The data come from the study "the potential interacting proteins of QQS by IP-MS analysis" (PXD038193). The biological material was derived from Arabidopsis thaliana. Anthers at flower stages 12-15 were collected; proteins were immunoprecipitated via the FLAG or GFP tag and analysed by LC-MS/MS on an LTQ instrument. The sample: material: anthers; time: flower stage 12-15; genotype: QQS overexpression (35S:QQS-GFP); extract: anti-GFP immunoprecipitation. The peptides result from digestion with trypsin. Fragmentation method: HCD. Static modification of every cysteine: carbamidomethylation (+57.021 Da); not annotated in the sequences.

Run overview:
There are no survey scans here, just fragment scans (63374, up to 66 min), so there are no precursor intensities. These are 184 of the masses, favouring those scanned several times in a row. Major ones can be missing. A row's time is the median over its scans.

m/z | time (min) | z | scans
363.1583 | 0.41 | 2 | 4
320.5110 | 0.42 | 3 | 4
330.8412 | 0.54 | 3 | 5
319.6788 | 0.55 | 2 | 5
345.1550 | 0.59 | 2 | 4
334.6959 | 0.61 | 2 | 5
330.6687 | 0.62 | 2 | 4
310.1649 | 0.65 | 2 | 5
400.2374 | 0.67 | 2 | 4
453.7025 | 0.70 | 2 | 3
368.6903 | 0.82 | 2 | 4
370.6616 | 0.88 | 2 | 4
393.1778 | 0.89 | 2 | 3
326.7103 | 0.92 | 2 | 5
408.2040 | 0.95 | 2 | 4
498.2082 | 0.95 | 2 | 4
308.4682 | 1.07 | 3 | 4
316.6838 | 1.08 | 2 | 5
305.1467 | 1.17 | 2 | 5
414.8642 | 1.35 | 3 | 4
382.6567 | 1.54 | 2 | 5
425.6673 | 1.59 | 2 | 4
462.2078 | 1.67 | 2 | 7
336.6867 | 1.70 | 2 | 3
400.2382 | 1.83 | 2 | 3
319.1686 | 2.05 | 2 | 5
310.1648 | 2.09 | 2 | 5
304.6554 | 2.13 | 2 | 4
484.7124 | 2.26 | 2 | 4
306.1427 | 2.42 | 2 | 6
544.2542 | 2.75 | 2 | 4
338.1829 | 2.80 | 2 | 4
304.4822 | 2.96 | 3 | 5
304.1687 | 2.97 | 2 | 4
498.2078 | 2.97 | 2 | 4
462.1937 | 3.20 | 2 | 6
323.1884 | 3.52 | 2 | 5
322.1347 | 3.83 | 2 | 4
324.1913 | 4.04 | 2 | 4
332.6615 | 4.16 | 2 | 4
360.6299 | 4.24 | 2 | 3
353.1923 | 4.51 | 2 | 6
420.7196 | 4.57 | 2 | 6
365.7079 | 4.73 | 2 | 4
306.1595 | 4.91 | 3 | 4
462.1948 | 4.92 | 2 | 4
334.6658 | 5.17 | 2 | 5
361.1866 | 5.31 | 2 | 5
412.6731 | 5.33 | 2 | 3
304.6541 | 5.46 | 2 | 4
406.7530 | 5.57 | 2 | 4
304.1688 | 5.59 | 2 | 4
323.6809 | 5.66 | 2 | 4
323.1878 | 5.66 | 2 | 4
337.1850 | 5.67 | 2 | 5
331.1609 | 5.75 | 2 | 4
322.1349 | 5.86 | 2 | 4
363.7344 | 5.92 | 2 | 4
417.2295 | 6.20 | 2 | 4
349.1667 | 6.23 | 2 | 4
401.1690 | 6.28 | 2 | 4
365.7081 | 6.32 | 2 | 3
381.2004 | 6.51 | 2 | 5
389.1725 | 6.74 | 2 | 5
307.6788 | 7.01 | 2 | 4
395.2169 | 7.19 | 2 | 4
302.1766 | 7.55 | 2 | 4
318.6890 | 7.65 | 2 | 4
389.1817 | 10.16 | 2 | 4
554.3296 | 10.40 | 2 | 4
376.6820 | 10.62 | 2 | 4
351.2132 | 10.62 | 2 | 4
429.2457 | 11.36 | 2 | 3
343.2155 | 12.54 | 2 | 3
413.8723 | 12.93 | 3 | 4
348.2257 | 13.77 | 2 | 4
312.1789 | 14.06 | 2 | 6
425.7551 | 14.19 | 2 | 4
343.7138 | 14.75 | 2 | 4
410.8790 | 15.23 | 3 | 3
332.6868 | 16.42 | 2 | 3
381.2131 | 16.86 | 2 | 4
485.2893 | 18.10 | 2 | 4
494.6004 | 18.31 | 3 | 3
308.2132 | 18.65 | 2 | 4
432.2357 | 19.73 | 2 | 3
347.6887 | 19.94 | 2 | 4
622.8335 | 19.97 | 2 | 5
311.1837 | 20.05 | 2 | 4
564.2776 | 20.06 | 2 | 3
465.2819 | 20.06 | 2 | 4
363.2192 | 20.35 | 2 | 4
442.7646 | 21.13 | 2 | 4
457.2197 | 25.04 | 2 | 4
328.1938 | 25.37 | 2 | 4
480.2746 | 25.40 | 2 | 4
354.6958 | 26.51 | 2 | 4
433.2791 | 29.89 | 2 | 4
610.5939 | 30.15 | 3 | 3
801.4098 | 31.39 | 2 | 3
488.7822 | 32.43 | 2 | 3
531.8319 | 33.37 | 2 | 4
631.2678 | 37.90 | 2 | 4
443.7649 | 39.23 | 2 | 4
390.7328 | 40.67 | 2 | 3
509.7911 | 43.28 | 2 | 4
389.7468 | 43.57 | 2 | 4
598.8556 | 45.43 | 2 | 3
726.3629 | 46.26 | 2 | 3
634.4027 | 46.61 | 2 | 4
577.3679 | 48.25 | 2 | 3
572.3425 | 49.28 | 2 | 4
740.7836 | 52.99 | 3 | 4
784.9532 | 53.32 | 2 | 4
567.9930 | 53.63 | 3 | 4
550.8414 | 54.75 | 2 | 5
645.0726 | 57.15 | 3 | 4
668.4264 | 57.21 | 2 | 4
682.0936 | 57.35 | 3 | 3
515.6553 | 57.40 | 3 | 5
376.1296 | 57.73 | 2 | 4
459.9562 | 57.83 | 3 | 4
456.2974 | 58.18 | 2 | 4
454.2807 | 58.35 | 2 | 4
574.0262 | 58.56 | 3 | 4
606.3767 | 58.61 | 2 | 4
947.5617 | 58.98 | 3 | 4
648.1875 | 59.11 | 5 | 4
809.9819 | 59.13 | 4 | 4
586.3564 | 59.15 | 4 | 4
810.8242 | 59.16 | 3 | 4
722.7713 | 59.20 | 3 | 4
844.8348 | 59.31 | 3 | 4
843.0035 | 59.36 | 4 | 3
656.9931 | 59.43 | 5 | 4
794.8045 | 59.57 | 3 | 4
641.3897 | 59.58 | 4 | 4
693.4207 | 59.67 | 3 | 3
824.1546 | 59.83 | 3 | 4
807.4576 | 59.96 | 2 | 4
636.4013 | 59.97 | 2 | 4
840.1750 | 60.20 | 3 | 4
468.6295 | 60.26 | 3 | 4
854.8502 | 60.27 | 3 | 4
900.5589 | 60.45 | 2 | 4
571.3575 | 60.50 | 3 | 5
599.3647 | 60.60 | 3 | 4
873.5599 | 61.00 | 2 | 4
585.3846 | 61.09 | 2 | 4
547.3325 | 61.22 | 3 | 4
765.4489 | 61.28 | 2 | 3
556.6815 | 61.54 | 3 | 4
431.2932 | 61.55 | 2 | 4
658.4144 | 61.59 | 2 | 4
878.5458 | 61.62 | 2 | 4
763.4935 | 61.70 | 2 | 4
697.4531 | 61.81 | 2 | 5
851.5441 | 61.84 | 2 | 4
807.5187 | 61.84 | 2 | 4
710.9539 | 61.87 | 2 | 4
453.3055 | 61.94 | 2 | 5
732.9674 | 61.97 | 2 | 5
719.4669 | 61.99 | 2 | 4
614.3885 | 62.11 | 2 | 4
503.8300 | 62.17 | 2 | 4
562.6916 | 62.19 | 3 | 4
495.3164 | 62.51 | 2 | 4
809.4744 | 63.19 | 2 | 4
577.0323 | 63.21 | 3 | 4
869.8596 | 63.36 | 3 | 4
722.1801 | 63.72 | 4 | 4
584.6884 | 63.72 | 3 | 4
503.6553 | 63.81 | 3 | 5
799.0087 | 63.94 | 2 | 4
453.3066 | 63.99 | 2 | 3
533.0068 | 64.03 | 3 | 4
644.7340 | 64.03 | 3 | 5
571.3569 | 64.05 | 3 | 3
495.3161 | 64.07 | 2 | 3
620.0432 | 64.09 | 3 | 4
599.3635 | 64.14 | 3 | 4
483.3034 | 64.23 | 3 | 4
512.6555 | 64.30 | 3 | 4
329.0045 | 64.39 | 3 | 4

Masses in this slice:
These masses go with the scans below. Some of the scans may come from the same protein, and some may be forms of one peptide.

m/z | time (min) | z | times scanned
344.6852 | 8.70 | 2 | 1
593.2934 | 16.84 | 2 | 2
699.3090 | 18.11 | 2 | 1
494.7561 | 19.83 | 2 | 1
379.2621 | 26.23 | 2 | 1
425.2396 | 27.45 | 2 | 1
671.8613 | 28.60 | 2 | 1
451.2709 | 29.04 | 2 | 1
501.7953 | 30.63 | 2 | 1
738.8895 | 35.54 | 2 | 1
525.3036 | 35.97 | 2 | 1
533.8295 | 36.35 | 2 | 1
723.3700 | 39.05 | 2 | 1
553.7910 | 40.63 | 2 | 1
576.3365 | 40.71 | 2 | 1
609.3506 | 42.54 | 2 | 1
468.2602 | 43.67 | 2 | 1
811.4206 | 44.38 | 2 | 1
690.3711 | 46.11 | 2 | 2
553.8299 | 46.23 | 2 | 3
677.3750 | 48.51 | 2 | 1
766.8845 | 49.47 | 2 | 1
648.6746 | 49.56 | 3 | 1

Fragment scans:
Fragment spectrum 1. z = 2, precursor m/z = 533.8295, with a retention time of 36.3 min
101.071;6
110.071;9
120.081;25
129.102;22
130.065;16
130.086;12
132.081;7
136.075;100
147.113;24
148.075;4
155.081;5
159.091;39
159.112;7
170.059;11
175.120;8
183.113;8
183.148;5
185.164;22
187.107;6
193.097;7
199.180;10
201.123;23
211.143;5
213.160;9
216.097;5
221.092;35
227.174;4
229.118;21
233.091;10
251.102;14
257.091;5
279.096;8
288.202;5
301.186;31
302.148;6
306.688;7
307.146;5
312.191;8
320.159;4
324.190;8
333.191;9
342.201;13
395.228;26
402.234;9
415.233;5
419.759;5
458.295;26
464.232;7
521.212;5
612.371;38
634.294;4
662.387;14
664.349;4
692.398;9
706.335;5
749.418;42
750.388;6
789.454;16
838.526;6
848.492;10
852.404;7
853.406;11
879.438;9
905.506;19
Ions assigned: y1-H2O (129.102) | y1-NH3 (130.086) | y1 (147.113) | y2-NH3 (187.107) | a2 (201.123) | b2 (229.118) | y3 (301.186) | y6²⁺ (306.688) | int PIT (312.191) | b3-H2O (324.190) | b3 (342.201) | y4 (402.234) | y6 (612.371)
ID: EVLIPITPGK - very high, 99%
Probable second peptide in the scan: YGVSGFPTLK (2+, m/z 534.79): b2 (221.092) | b3 (320.159) | y4 (458.295) | y6 (662.387) | y7 (749.418) | y8 (848.492) | y9 (905.506)

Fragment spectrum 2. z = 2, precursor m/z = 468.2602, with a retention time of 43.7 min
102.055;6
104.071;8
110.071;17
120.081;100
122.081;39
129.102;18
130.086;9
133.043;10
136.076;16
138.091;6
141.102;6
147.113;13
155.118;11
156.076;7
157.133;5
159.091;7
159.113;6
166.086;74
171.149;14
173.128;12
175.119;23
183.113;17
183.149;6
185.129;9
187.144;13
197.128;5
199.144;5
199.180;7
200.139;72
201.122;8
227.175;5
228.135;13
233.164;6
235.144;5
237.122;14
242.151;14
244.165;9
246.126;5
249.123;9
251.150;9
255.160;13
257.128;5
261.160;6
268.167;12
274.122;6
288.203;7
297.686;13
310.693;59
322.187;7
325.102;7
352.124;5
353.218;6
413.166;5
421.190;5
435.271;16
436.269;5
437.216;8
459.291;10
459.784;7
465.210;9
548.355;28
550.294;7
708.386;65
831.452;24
Ions assigned: F immonium (120.081) | C(cam) immonium (133.043) | y1 (175.119) | a2 (200.139) | b2 (228.135) | y2 (288.203) | int CLF (421.190) | y3 (435.271) | y4 (548.355) | y5 (708.386)
ID: NLCLFLR - very high, 98%

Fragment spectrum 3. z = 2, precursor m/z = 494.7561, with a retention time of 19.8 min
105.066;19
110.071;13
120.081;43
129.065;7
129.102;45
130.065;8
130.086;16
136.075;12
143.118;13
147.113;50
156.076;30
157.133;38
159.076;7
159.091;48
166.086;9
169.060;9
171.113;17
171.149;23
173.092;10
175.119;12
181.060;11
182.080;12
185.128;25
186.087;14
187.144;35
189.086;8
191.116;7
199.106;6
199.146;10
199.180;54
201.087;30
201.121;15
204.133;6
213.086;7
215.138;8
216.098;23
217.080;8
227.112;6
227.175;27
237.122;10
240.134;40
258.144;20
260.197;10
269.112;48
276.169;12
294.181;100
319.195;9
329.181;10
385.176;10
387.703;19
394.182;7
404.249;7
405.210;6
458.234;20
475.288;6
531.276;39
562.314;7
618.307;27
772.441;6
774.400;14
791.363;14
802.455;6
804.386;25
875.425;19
Ions assigned: y1-H2O (129.102) | y1-NH3 (130.086) | y1 (147.113) | a2 (157.133) | W immonium (159.091) | b2 (185.128) | y2-NH3 (201.121) | y3 (319.195) | y7-NH3²⁺ (394.182) | b4 (458.234) | y5 (531.276) | y6 (618.307) | y7 (804.386) | y8 (875.425)
ID: IAWSPDTAK - very high, 99%

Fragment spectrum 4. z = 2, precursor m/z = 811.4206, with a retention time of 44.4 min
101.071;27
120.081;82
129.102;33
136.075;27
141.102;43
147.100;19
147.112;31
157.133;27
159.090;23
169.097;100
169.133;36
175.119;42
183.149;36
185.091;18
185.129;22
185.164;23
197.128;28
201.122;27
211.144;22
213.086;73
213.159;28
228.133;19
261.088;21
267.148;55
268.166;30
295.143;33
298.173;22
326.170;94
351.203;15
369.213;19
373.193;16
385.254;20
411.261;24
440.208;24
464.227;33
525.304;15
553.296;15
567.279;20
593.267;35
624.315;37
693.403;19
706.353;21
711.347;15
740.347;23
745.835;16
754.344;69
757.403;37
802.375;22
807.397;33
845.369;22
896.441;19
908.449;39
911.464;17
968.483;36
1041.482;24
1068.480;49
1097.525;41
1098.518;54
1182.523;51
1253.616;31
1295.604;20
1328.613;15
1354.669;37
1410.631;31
Ions assigned: F immonium (120.081) | y1-H2O (129.102) | a2 (141.102) | y1 (147.112) | b2 (169.097) | b3 (268.166) | b4-H2O (351.203) | b4 (369.213) | b6 (525.304) | y5 (624.315) | y6 (711.347) | y7-NH3 (807.397) | y8 (911.464) | y9 (968.483) | y10 (1097.525) | y12 (1253.616) | y13 (1354.669)
ID: APVTGVEGSLSGCLFK - very high, 99%
Probable second peptide in the scan: LPDLNCTTIESAMR (2+, m/z 810.90): y1 (175.119) | b2 (211.144) | b3 (326.170) | y4 (464.227) | b5 (553.296) | y5 (593.267) | y6 (706.353) | y8 (908.449) | y9 (1068.480) | y10 (1182.523) | y11 (1295.604) | y12 (1410.631)

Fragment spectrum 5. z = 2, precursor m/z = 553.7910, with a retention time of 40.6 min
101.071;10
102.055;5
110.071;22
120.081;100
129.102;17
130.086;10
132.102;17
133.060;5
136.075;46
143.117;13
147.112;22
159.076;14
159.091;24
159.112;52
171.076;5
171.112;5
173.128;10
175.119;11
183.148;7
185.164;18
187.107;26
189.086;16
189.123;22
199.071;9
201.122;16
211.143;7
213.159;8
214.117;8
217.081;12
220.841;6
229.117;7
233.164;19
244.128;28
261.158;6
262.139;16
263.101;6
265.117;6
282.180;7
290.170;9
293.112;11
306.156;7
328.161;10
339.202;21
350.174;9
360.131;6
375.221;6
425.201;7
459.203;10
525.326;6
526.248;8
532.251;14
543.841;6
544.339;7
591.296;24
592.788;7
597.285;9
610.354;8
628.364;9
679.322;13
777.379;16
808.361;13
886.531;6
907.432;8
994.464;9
Ions assigned: Q immonium (101.071) | E immonium (102.055) | y1 (132.102) | Y immonium (136.075) | a2 (159.112) | y2-H2O (171.112) | b2 (187.107) | y2 (189.123) | y3 (290.170) | int PLQ (339.202) | b3 (350.174) | y6-H2O (610.354) | y6 (628.364)
ID: SVYEPLQTGL - high, 85%

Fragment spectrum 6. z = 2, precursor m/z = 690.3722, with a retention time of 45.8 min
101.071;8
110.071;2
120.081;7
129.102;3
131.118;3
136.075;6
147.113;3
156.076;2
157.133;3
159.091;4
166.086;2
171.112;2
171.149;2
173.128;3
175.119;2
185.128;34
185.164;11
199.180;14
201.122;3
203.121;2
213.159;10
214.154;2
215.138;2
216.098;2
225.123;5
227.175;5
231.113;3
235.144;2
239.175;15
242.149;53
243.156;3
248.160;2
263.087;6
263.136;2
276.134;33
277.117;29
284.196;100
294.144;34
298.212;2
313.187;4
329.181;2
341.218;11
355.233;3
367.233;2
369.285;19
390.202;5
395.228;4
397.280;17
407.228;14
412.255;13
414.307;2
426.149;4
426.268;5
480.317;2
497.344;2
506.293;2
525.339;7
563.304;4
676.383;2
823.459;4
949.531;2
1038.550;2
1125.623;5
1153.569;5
Ions assigned: Q immonium (101.071) | F immonium (120.081) | y1-H2O (129.102) | y1 (147.113) | a2 (199.180) | b2 (227.175) | y2 (248.160) | y5 (563.304) | y6 (676.383) | y7 (823.459) | y9 (1038.550) | y10 (1153.569)
ID: LLDSQFITDVTK - high, 90%

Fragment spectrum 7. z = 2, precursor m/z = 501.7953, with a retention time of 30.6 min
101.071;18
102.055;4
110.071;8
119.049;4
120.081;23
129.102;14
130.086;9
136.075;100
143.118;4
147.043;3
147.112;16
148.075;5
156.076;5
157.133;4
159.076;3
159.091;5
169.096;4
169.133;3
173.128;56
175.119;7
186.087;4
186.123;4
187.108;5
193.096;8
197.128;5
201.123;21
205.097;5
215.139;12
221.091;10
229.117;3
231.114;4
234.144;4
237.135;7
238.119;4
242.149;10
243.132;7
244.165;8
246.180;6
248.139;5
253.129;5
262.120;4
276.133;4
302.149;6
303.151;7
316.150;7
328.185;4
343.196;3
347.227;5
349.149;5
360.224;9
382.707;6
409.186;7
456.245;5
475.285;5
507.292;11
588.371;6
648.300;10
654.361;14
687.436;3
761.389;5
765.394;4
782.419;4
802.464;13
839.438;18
Ions assigned: Q immonium (101.071) | y1-H2O (129.102) | y1-NH3 (130.086) | y1 (147.112) | a2 (173.128) | b2 (201.123) | y2 (234.144) | b3 (316.150) | int LDV (328.185) | y3 (347.227) | int DVIQ (456.245) | y4 (475.285) | y5 (588.371) | y6 (687.436) | y7 (802.464) | b8-NH3 (839.438)
ID: SLDVIQISK - very high, 99%

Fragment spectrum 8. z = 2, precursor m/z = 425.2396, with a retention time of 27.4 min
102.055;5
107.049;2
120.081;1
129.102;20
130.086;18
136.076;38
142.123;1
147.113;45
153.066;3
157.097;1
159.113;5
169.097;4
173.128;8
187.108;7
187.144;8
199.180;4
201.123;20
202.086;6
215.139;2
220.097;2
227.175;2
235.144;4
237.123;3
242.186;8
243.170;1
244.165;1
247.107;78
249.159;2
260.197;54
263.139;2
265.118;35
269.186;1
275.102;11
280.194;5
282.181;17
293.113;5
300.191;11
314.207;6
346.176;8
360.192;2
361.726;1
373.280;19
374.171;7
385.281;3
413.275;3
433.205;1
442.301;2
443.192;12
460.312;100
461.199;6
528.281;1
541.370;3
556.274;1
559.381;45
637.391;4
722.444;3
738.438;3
Ions assigned: y1-H2O (129.102) | y1-NH3 (130.086) | Y immonium (136.076) | y1 (147.113) | a2 (237.123) | y2 (244.165) | b2-H2O (247.107) | b2 (265.118) | b3-H2O (360.192)
ID: TYLDLPK - very low, 35%

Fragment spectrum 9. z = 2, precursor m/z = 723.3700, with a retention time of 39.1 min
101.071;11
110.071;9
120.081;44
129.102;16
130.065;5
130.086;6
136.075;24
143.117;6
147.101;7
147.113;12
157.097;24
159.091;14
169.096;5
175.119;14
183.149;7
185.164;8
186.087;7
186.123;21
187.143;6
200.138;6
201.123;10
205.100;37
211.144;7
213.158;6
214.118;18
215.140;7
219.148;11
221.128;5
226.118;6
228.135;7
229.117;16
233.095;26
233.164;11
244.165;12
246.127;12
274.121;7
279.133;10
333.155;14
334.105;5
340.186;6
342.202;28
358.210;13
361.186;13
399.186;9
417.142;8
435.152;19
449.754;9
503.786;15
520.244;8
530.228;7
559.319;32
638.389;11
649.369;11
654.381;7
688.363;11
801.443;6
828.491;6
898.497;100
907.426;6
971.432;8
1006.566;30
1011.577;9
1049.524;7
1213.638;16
Ions assigned: y1 (175.119) | a2 (205.100) | b2 (233.095) | int MSD (334.105) | int PLE (340.186) | y3-NH3 (358.210) | b4-H2O (417.142) | b4 (435.152) | y8²⁺ (449.754) | b5-H2O (530.228) | y5 (559.319) | y6 (688.363) | y7 (801.443) | y8 (898.497) | y9 (1011.577) | y11 (1213.638)
ID: TMSDLPLEPSLSR - very high, 99%

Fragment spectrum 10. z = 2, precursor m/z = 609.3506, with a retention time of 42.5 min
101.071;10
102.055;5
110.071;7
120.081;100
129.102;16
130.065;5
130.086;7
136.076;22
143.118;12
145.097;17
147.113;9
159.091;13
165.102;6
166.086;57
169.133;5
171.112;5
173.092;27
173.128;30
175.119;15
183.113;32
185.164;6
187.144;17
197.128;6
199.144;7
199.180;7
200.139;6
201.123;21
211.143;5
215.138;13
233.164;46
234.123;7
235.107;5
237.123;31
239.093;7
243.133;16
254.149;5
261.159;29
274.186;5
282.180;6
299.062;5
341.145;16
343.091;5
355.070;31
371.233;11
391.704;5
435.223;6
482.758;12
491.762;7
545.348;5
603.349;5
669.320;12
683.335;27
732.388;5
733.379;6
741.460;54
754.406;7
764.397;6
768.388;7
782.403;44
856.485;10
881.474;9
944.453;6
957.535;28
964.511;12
Ions assigned: F immonium (120.081) | y1 (175.119) | a2 (233.164) | b2 (261.159) | y2 (274.186) | y7²⁺ (371.233) | y7 (741.460) | y8 (856.485) | y9 (957.535)
ID: IFTDPVTGLVR - very high, 99%

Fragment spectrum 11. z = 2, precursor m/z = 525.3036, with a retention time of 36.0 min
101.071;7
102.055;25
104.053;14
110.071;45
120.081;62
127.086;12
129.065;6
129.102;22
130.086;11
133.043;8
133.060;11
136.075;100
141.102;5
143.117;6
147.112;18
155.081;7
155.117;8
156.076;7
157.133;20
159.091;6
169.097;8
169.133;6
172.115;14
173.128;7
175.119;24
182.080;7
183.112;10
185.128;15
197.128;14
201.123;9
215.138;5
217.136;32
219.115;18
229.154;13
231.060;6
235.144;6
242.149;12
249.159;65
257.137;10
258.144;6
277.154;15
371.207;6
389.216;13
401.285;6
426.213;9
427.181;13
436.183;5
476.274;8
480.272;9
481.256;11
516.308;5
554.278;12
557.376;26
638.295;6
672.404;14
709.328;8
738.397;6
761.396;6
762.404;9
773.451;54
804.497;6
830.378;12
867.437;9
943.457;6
Ions assigned: Y immonium (136.075) | y1 (175.119) | a2 (249.159) | b2 (277.154) | y3 (401.285) | y5 (557.376) | y6 (672.404) | b7 (762.404) | y7 (773.451)
ID: YLTDGVLLR - very high, 99%

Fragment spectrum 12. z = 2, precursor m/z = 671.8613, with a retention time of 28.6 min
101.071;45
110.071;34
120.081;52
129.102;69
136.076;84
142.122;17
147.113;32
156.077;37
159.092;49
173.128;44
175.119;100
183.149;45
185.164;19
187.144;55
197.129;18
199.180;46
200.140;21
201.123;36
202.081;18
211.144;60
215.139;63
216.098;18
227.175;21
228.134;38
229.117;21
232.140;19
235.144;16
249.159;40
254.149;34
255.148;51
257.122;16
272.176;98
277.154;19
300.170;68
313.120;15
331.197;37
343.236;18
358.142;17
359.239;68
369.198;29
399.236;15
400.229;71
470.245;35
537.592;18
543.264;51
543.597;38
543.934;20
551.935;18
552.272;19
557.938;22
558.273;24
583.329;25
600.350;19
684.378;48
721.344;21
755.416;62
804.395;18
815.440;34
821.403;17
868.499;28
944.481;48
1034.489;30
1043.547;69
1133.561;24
Ions assigned: Q immonium (101.071) | W immonium (159.092) | y1 (175.119) | a2 (272.176) | b2 (300.170) | b3 (399.236) | y3 (400.229) | y5 (600.350) | y7 (815.440) | y8 (944.481) | y9 (1043.547)
ID: WLVESQTVPQR - very high, 99%

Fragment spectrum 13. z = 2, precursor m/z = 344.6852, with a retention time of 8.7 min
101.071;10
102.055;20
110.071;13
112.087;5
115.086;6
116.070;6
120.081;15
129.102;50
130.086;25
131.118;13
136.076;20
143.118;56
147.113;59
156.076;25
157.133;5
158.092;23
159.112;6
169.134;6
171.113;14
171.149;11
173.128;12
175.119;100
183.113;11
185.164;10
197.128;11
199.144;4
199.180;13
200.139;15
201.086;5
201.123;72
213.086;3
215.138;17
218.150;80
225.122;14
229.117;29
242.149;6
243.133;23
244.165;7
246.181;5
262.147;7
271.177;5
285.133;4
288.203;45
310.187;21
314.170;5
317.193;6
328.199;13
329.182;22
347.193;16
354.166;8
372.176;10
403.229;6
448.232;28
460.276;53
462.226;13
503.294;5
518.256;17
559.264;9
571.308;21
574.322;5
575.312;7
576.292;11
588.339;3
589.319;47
Ions assigned: none
ID: no reliable match

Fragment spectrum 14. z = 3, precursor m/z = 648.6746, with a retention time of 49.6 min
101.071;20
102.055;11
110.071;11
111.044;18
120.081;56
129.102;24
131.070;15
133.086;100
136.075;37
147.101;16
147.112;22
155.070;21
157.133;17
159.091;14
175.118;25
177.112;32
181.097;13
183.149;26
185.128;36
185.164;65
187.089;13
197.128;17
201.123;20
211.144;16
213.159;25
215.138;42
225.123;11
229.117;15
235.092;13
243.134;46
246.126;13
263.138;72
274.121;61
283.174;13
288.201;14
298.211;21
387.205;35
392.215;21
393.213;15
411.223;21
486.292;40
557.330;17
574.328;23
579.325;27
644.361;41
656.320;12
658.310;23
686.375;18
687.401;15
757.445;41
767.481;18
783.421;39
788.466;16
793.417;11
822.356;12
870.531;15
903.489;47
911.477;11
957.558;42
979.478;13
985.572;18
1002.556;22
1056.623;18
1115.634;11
Ions assigned: Q immonium (101.071) | E immonium (102.055) | Y immonium (136.075) | y1 (175.118) | y2 (288.201) | y5 (579.325) | b6 (656.320) | y7 (793.417) | y9 (979.478)
ID: VAQELDVPLGEDVGYAIR - high, 90%

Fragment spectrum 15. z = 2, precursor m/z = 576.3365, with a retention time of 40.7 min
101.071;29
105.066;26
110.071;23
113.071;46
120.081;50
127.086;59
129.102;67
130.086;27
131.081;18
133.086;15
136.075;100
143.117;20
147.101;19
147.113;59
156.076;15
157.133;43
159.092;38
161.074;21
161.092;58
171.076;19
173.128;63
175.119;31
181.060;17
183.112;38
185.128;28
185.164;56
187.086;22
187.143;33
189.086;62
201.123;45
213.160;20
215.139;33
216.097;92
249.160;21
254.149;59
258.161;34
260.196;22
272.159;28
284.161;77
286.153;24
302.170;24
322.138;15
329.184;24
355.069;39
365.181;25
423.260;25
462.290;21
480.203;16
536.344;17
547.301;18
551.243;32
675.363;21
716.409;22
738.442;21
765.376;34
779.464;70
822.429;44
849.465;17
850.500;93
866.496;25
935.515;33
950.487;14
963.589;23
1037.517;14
Ions assigned: y1-H2O (129.102) | y1-NH3 (130.086) | Y immonium (136.075) | y1 (147.113) | a2 (161.092) | b2-H2O (171.076) | b2 (189.086) | int AGS (216.097) | int SLA-H2O (254.149) | y2 (260.196) | int SLA (272.159) | b3-H2O (284.161) | b3 (302.170) | int SLAG (329.184) | y3 (423.260) | y4 (536.344) | y7 (779.464) | y8 (850.500) | y9 (963.589)
ID: TSLAGSVLYLK - very high, 99%

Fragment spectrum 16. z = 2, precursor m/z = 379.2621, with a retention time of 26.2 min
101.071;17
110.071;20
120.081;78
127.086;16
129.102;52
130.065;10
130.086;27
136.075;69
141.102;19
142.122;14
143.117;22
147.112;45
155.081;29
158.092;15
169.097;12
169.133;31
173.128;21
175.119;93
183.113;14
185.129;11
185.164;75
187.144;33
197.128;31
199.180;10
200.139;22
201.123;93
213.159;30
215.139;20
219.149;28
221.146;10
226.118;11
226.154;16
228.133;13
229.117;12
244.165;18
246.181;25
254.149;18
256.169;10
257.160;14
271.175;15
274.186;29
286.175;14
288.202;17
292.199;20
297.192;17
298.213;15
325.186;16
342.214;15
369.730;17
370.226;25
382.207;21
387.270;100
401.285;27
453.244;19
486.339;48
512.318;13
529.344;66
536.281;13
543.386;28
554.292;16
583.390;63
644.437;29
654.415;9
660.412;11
Ions assigned: y1-H2O (129.102) | y1-NH3 (130.086) | y1 (147.112) | a2 (187.144) | b2-H2O (197.128) | b2 (215.139) | y2 (246.181) | b3 (286.175) | y5 (543.386) | y6 (644.437)
ID: LTALLVK - high, 85%

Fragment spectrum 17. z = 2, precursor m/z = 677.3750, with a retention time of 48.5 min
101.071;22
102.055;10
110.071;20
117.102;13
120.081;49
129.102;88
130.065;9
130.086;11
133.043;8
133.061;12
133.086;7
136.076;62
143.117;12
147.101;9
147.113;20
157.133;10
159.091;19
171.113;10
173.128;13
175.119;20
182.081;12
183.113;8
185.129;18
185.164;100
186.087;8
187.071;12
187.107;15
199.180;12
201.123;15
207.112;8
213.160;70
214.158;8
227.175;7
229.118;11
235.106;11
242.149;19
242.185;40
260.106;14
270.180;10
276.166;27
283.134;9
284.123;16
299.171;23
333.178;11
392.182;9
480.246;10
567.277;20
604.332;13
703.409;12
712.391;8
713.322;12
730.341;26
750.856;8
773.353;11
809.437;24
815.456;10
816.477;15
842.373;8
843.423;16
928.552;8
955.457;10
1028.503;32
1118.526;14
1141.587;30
Ions assigned: Q immonium (101.071) | E immonium (102.055) | F immonium (120.081) | y1-H2O (129.102) | y1-NH3 (130.086) | Y immonium (136.076) | y1 (147.113) | a2 (185.164) | b2 (213.160) | int VLG (270.180) | int LGQ (299.171) | y3 (333.178) | y4 (480.246) | y5 (567.277) | y6 (730.341) | y7 (843.423) | y9 (1028.503) | y10 (1141.587)
ID: LVLGQIYSFGEK - very high, 99%

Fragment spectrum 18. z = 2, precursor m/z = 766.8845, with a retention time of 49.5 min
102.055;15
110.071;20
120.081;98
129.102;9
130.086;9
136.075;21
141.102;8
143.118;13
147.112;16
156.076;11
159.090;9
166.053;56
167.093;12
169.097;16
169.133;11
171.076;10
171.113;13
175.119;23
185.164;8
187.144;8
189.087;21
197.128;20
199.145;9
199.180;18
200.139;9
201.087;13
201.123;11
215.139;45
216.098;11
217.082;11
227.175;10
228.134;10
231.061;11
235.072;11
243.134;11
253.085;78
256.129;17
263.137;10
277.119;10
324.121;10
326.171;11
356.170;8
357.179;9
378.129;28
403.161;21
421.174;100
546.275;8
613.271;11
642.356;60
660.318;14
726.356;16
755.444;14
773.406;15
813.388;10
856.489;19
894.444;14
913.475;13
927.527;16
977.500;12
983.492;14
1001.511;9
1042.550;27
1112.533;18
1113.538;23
Ions assigned: E immonium (102.055) | F immonium (120.081) | y1 (175.119) | b2 (231.061) | b3 (378.129) | y5 (642.356) | y6 (755.444) | y7 (856.489) | y8 (927.527) | y9 (1042.550)
ID: DDFLDATIPEIQR - very high, 99%

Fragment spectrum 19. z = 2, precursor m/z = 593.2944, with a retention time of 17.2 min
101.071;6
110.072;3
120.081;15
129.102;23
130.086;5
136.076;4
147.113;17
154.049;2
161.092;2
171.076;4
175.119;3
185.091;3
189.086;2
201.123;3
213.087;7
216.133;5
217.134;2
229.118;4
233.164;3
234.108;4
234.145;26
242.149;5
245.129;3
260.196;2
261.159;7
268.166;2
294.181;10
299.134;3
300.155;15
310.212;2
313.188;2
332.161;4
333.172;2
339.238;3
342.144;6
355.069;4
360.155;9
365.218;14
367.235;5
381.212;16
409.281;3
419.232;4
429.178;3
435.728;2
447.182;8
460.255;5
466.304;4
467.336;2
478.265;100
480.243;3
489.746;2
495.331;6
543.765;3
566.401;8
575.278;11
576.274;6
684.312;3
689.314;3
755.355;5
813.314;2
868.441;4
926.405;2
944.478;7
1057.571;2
Ions assigned: H immonium (110.072) | y1-H2O (129.102) | y1-NH3 (130.086) | y1 (147.113) | y2 (260.196) | y7²⁺ (435.728) | y9²⁺ (543.765) | b7 (813.314) | b8 (926.405)
ID: VSEHMDNIIK - high, 90%

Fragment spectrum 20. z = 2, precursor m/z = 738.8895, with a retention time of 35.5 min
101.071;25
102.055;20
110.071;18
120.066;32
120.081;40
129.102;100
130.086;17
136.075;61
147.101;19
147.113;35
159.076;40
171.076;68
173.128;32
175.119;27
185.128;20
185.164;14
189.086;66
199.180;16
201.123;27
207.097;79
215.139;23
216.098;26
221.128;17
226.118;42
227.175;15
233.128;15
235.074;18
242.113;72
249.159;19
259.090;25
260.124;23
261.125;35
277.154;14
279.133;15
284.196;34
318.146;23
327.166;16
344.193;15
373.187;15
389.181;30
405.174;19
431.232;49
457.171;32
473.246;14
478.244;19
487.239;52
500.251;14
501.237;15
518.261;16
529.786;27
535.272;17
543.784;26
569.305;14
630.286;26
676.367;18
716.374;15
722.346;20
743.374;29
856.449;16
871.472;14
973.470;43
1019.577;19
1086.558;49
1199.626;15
Ions assigned: Q immonium (101.071) | y1-H2O (102.055) | y1 (120.066) | F immonium (120.081) | y2-H2O (189.086) | y2 (207.097) | b2 (216.098) | y3-H2O (260.124) | b3-NH3 (327.166) | b3 (344.193) | int PQF (373.187) | int FQE (405.174) | b8²⁺ (487.239) | int FQEI (518.261) | b9-NH3²⁺ (535.272) | b9²⁺ (543.784) | b5 (569.305) | int PQFQE (630.286) | b6 (716.374) | int PQFQEI (743.374) | b8 (973.470) | b9 (1086.558) | b10 (1199.626)
ID: TNKPQFQEIIAST - very high, 99%

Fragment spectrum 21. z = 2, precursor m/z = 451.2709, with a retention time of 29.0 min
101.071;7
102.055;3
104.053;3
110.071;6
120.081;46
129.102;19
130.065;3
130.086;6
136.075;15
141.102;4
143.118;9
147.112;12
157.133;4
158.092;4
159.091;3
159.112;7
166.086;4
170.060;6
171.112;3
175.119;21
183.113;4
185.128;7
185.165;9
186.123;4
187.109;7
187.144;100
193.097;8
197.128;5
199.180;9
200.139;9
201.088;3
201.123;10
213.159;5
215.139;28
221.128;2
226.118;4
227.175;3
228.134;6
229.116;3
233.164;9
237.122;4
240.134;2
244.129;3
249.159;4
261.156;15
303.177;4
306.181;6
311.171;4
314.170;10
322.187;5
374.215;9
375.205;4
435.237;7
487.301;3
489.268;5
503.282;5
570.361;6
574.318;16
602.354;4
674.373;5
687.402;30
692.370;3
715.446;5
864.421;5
Ions assigned: E immonium (102.055) | y1-H2O (129.102) | y1-NH3 (130.086) | y1 (147.112) | a2 (187.144) | b2-H2O (197.128) | b2 (215.139) | y2-NH3 (244.129) | y2 (261.156) | int LAE (314.170) | y4 (503.282) | y5 (574.318) | y6 (687.402)
ID: TLLAELNK - very high, 99%

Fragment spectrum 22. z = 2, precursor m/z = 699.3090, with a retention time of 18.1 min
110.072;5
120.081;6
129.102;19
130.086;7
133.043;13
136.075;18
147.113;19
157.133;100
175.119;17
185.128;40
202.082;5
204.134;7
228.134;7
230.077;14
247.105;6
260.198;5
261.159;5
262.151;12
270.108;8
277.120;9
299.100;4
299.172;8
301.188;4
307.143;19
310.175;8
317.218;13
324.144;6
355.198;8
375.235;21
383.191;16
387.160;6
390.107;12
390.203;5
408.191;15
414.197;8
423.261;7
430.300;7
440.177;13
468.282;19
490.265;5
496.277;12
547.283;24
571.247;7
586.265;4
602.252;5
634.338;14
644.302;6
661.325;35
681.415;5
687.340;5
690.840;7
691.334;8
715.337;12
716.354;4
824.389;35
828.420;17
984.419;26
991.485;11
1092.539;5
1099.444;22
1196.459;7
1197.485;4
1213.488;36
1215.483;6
Ions assigned: C(cam) immonium (133.043) | Y immonium (136.075) | a2 (157.133) | y1 (175.119) | b2 (185.128) | int ND-CO (202.082) | int IN (228.134) | int ND (230.077) | y2 (262.151) | b3 (299.172) | y3 (375.235) | int NDC (390.107) | b4 (414.197) | y4 (490.265) | y5 (547.283) | y6-NH3 (644.302) | y6 (661.325) | y7 (824.389) | y8 (984.419) | y9 (1099.444) | y10-NH3 (1196.459) | y10 (1213.488)
ID: AINDCYNGDLSR - low, 50%; or ALNDCYNGDLSR - low, 50%
Leucine and isoleucine cannot be told apart here.

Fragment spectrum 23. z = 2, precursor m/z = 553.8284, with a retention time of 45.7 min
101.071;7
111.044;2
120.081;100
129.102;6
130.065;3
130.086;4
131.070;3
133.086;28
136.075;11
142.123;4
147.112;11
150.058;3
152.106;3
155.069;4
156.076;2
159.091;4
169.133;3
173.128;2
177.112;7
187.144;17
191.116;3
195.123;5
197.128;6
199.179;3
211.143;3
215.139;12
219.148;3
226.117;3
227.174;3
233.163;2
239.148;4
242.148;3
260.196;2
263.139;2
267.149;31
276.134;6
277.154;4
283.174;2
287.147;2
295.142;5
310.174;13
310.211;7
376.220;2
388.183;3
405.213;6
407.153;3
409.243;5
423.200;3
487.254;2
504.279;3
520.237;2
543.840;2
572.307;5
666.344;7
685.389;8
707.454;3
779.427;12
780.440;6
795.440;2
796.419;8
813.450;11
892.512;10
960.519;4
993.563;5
Ions assigned: y1-H2O (129.102) | y1-NH3 (130.086) | Y immonium (136.075) | y1 (147.112) | a2 (187.144) | b2-H2O (197.128) | b2 (215.139) | y2 (260.196) | b3-H2O (310.211) | int NEY (407.153) | int LNEY (520.237) | y5 (666.344) | y6 (779.427) | y7 (892.512) | y8 (993.563)
ID: LTILNEYLK - very high, 99%
Probable second peptide in the scan: FFQLYVYK (2+, m/z 554.30): b2 (295.142) | y2 (310.174) | y3 (409.243) | b3 (423.200) | y4 (572.307) | y5 (685.389) | y6 (813.450) | y7 (960.519)

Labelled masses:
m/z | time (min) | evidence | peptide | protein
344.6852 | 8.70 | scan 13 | unlabelled | -
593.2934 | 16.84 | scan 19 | VSEHMDNIIK | At5g38830
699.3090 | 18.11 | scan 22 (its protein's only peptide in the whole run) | AINDCYNGDLSR (I or L uncertain) | GILT (rests on one peptide)
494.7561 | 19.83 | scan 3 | IAWSPDTAK | ADF2
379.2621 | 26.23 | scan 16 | LTALLVK | THO2 (or a close relative)
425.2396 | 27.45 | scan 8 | TYLDLPK (only a guess) | THO2, if the peptide is right
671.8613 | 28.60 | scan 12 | WLVESQTVPQR | THO2
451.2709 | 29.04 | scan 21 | TLLAELNK | GPN-loop GTPase 3 (A0A5S9XS00)
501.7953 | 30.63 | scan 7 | SLDVIQISK | At1g27900
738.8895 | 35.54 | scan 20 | TNKPQFQEIIAST | atpA
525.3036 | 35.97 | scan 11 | YLTDGVLLR | At1g27900
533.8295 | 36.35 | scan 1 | EVLIPITPGK | At5g38830
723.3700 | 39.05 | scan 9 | TMSDLPLEPSLSR | At1g27900
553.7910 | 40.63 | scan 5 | SVYEPLQTGL | atpA
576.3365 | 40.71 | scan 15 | TSLAGSVLYLK | At1g27900
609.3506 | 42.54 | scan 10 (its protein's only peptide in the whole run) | IFTDPVTGLVR | hypothetical protein (A0A384L859) (rests on one peptide)
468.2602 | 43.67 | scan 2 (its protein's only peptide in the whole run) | NLCLFLR | RICE2 (rests on one peptide)
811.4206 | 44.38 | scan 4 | APVTGVEGSLSGCLFK | At1g10490
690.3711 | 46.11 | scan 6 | LLDSQFITDVTK | GPN-loop GTPase 3 (A0A5S9XS00)
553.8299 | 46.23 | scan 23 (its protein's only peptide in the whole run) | LTILNEYLK | MFL1 (rests on one peptide)
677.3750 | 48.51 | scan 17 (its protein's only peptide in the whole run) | LVLGQIYSFGEK | Phorbol-ester/DAG-type domain-containing protein (A0A654GDP7) (rests on one peptide)
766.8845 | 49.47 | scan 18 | DDFLDATIPEIQR | At1g27900
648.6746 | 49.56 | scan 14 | VAQELDVPLGEDVGYAIR | At1g27900

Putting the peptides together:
- Scans 1 and 19: 2 peptides of Cysteine--tRNA ligase 2, cytoplasmic (At5g38830, B3LFA4). These scans cover residues 19-28 and 120-129 of its 511 residues.
- Scans 5 and 20: 2 peptides of ATP synthase subunit alpha, chloroplastic (atpA, P56757). These scans cover residues 142-151 and 467-479 of its 507 residues.
- Scans 6 and 21: 2 peptides of GPN-loop GTPase 3 (C24_LOCUS17771, A0A5S9XS00). These scans cover residues 173-184 and 229-236 of its 306 residues.
- Scans 7, 9, 11, 14, 15 and 18: 6 peptides of Probable pre-mRNA-splicing factor ATP-dependent RNA helicase DEAH4 (At1g27900, Q93Y16). These scans cover residues 69-86, 99-107, 314-322, 351-374 and 422-434 of its 700 residues.
- Scans 12 and 16: 2 peptides of THO complex subunit 2 (THO2, F4IAT2). These scans cover residues 104-114 and 262-268 of its 1823 residues. 1 of the peptides could also come from a close relative. Scan 8 may belong here too.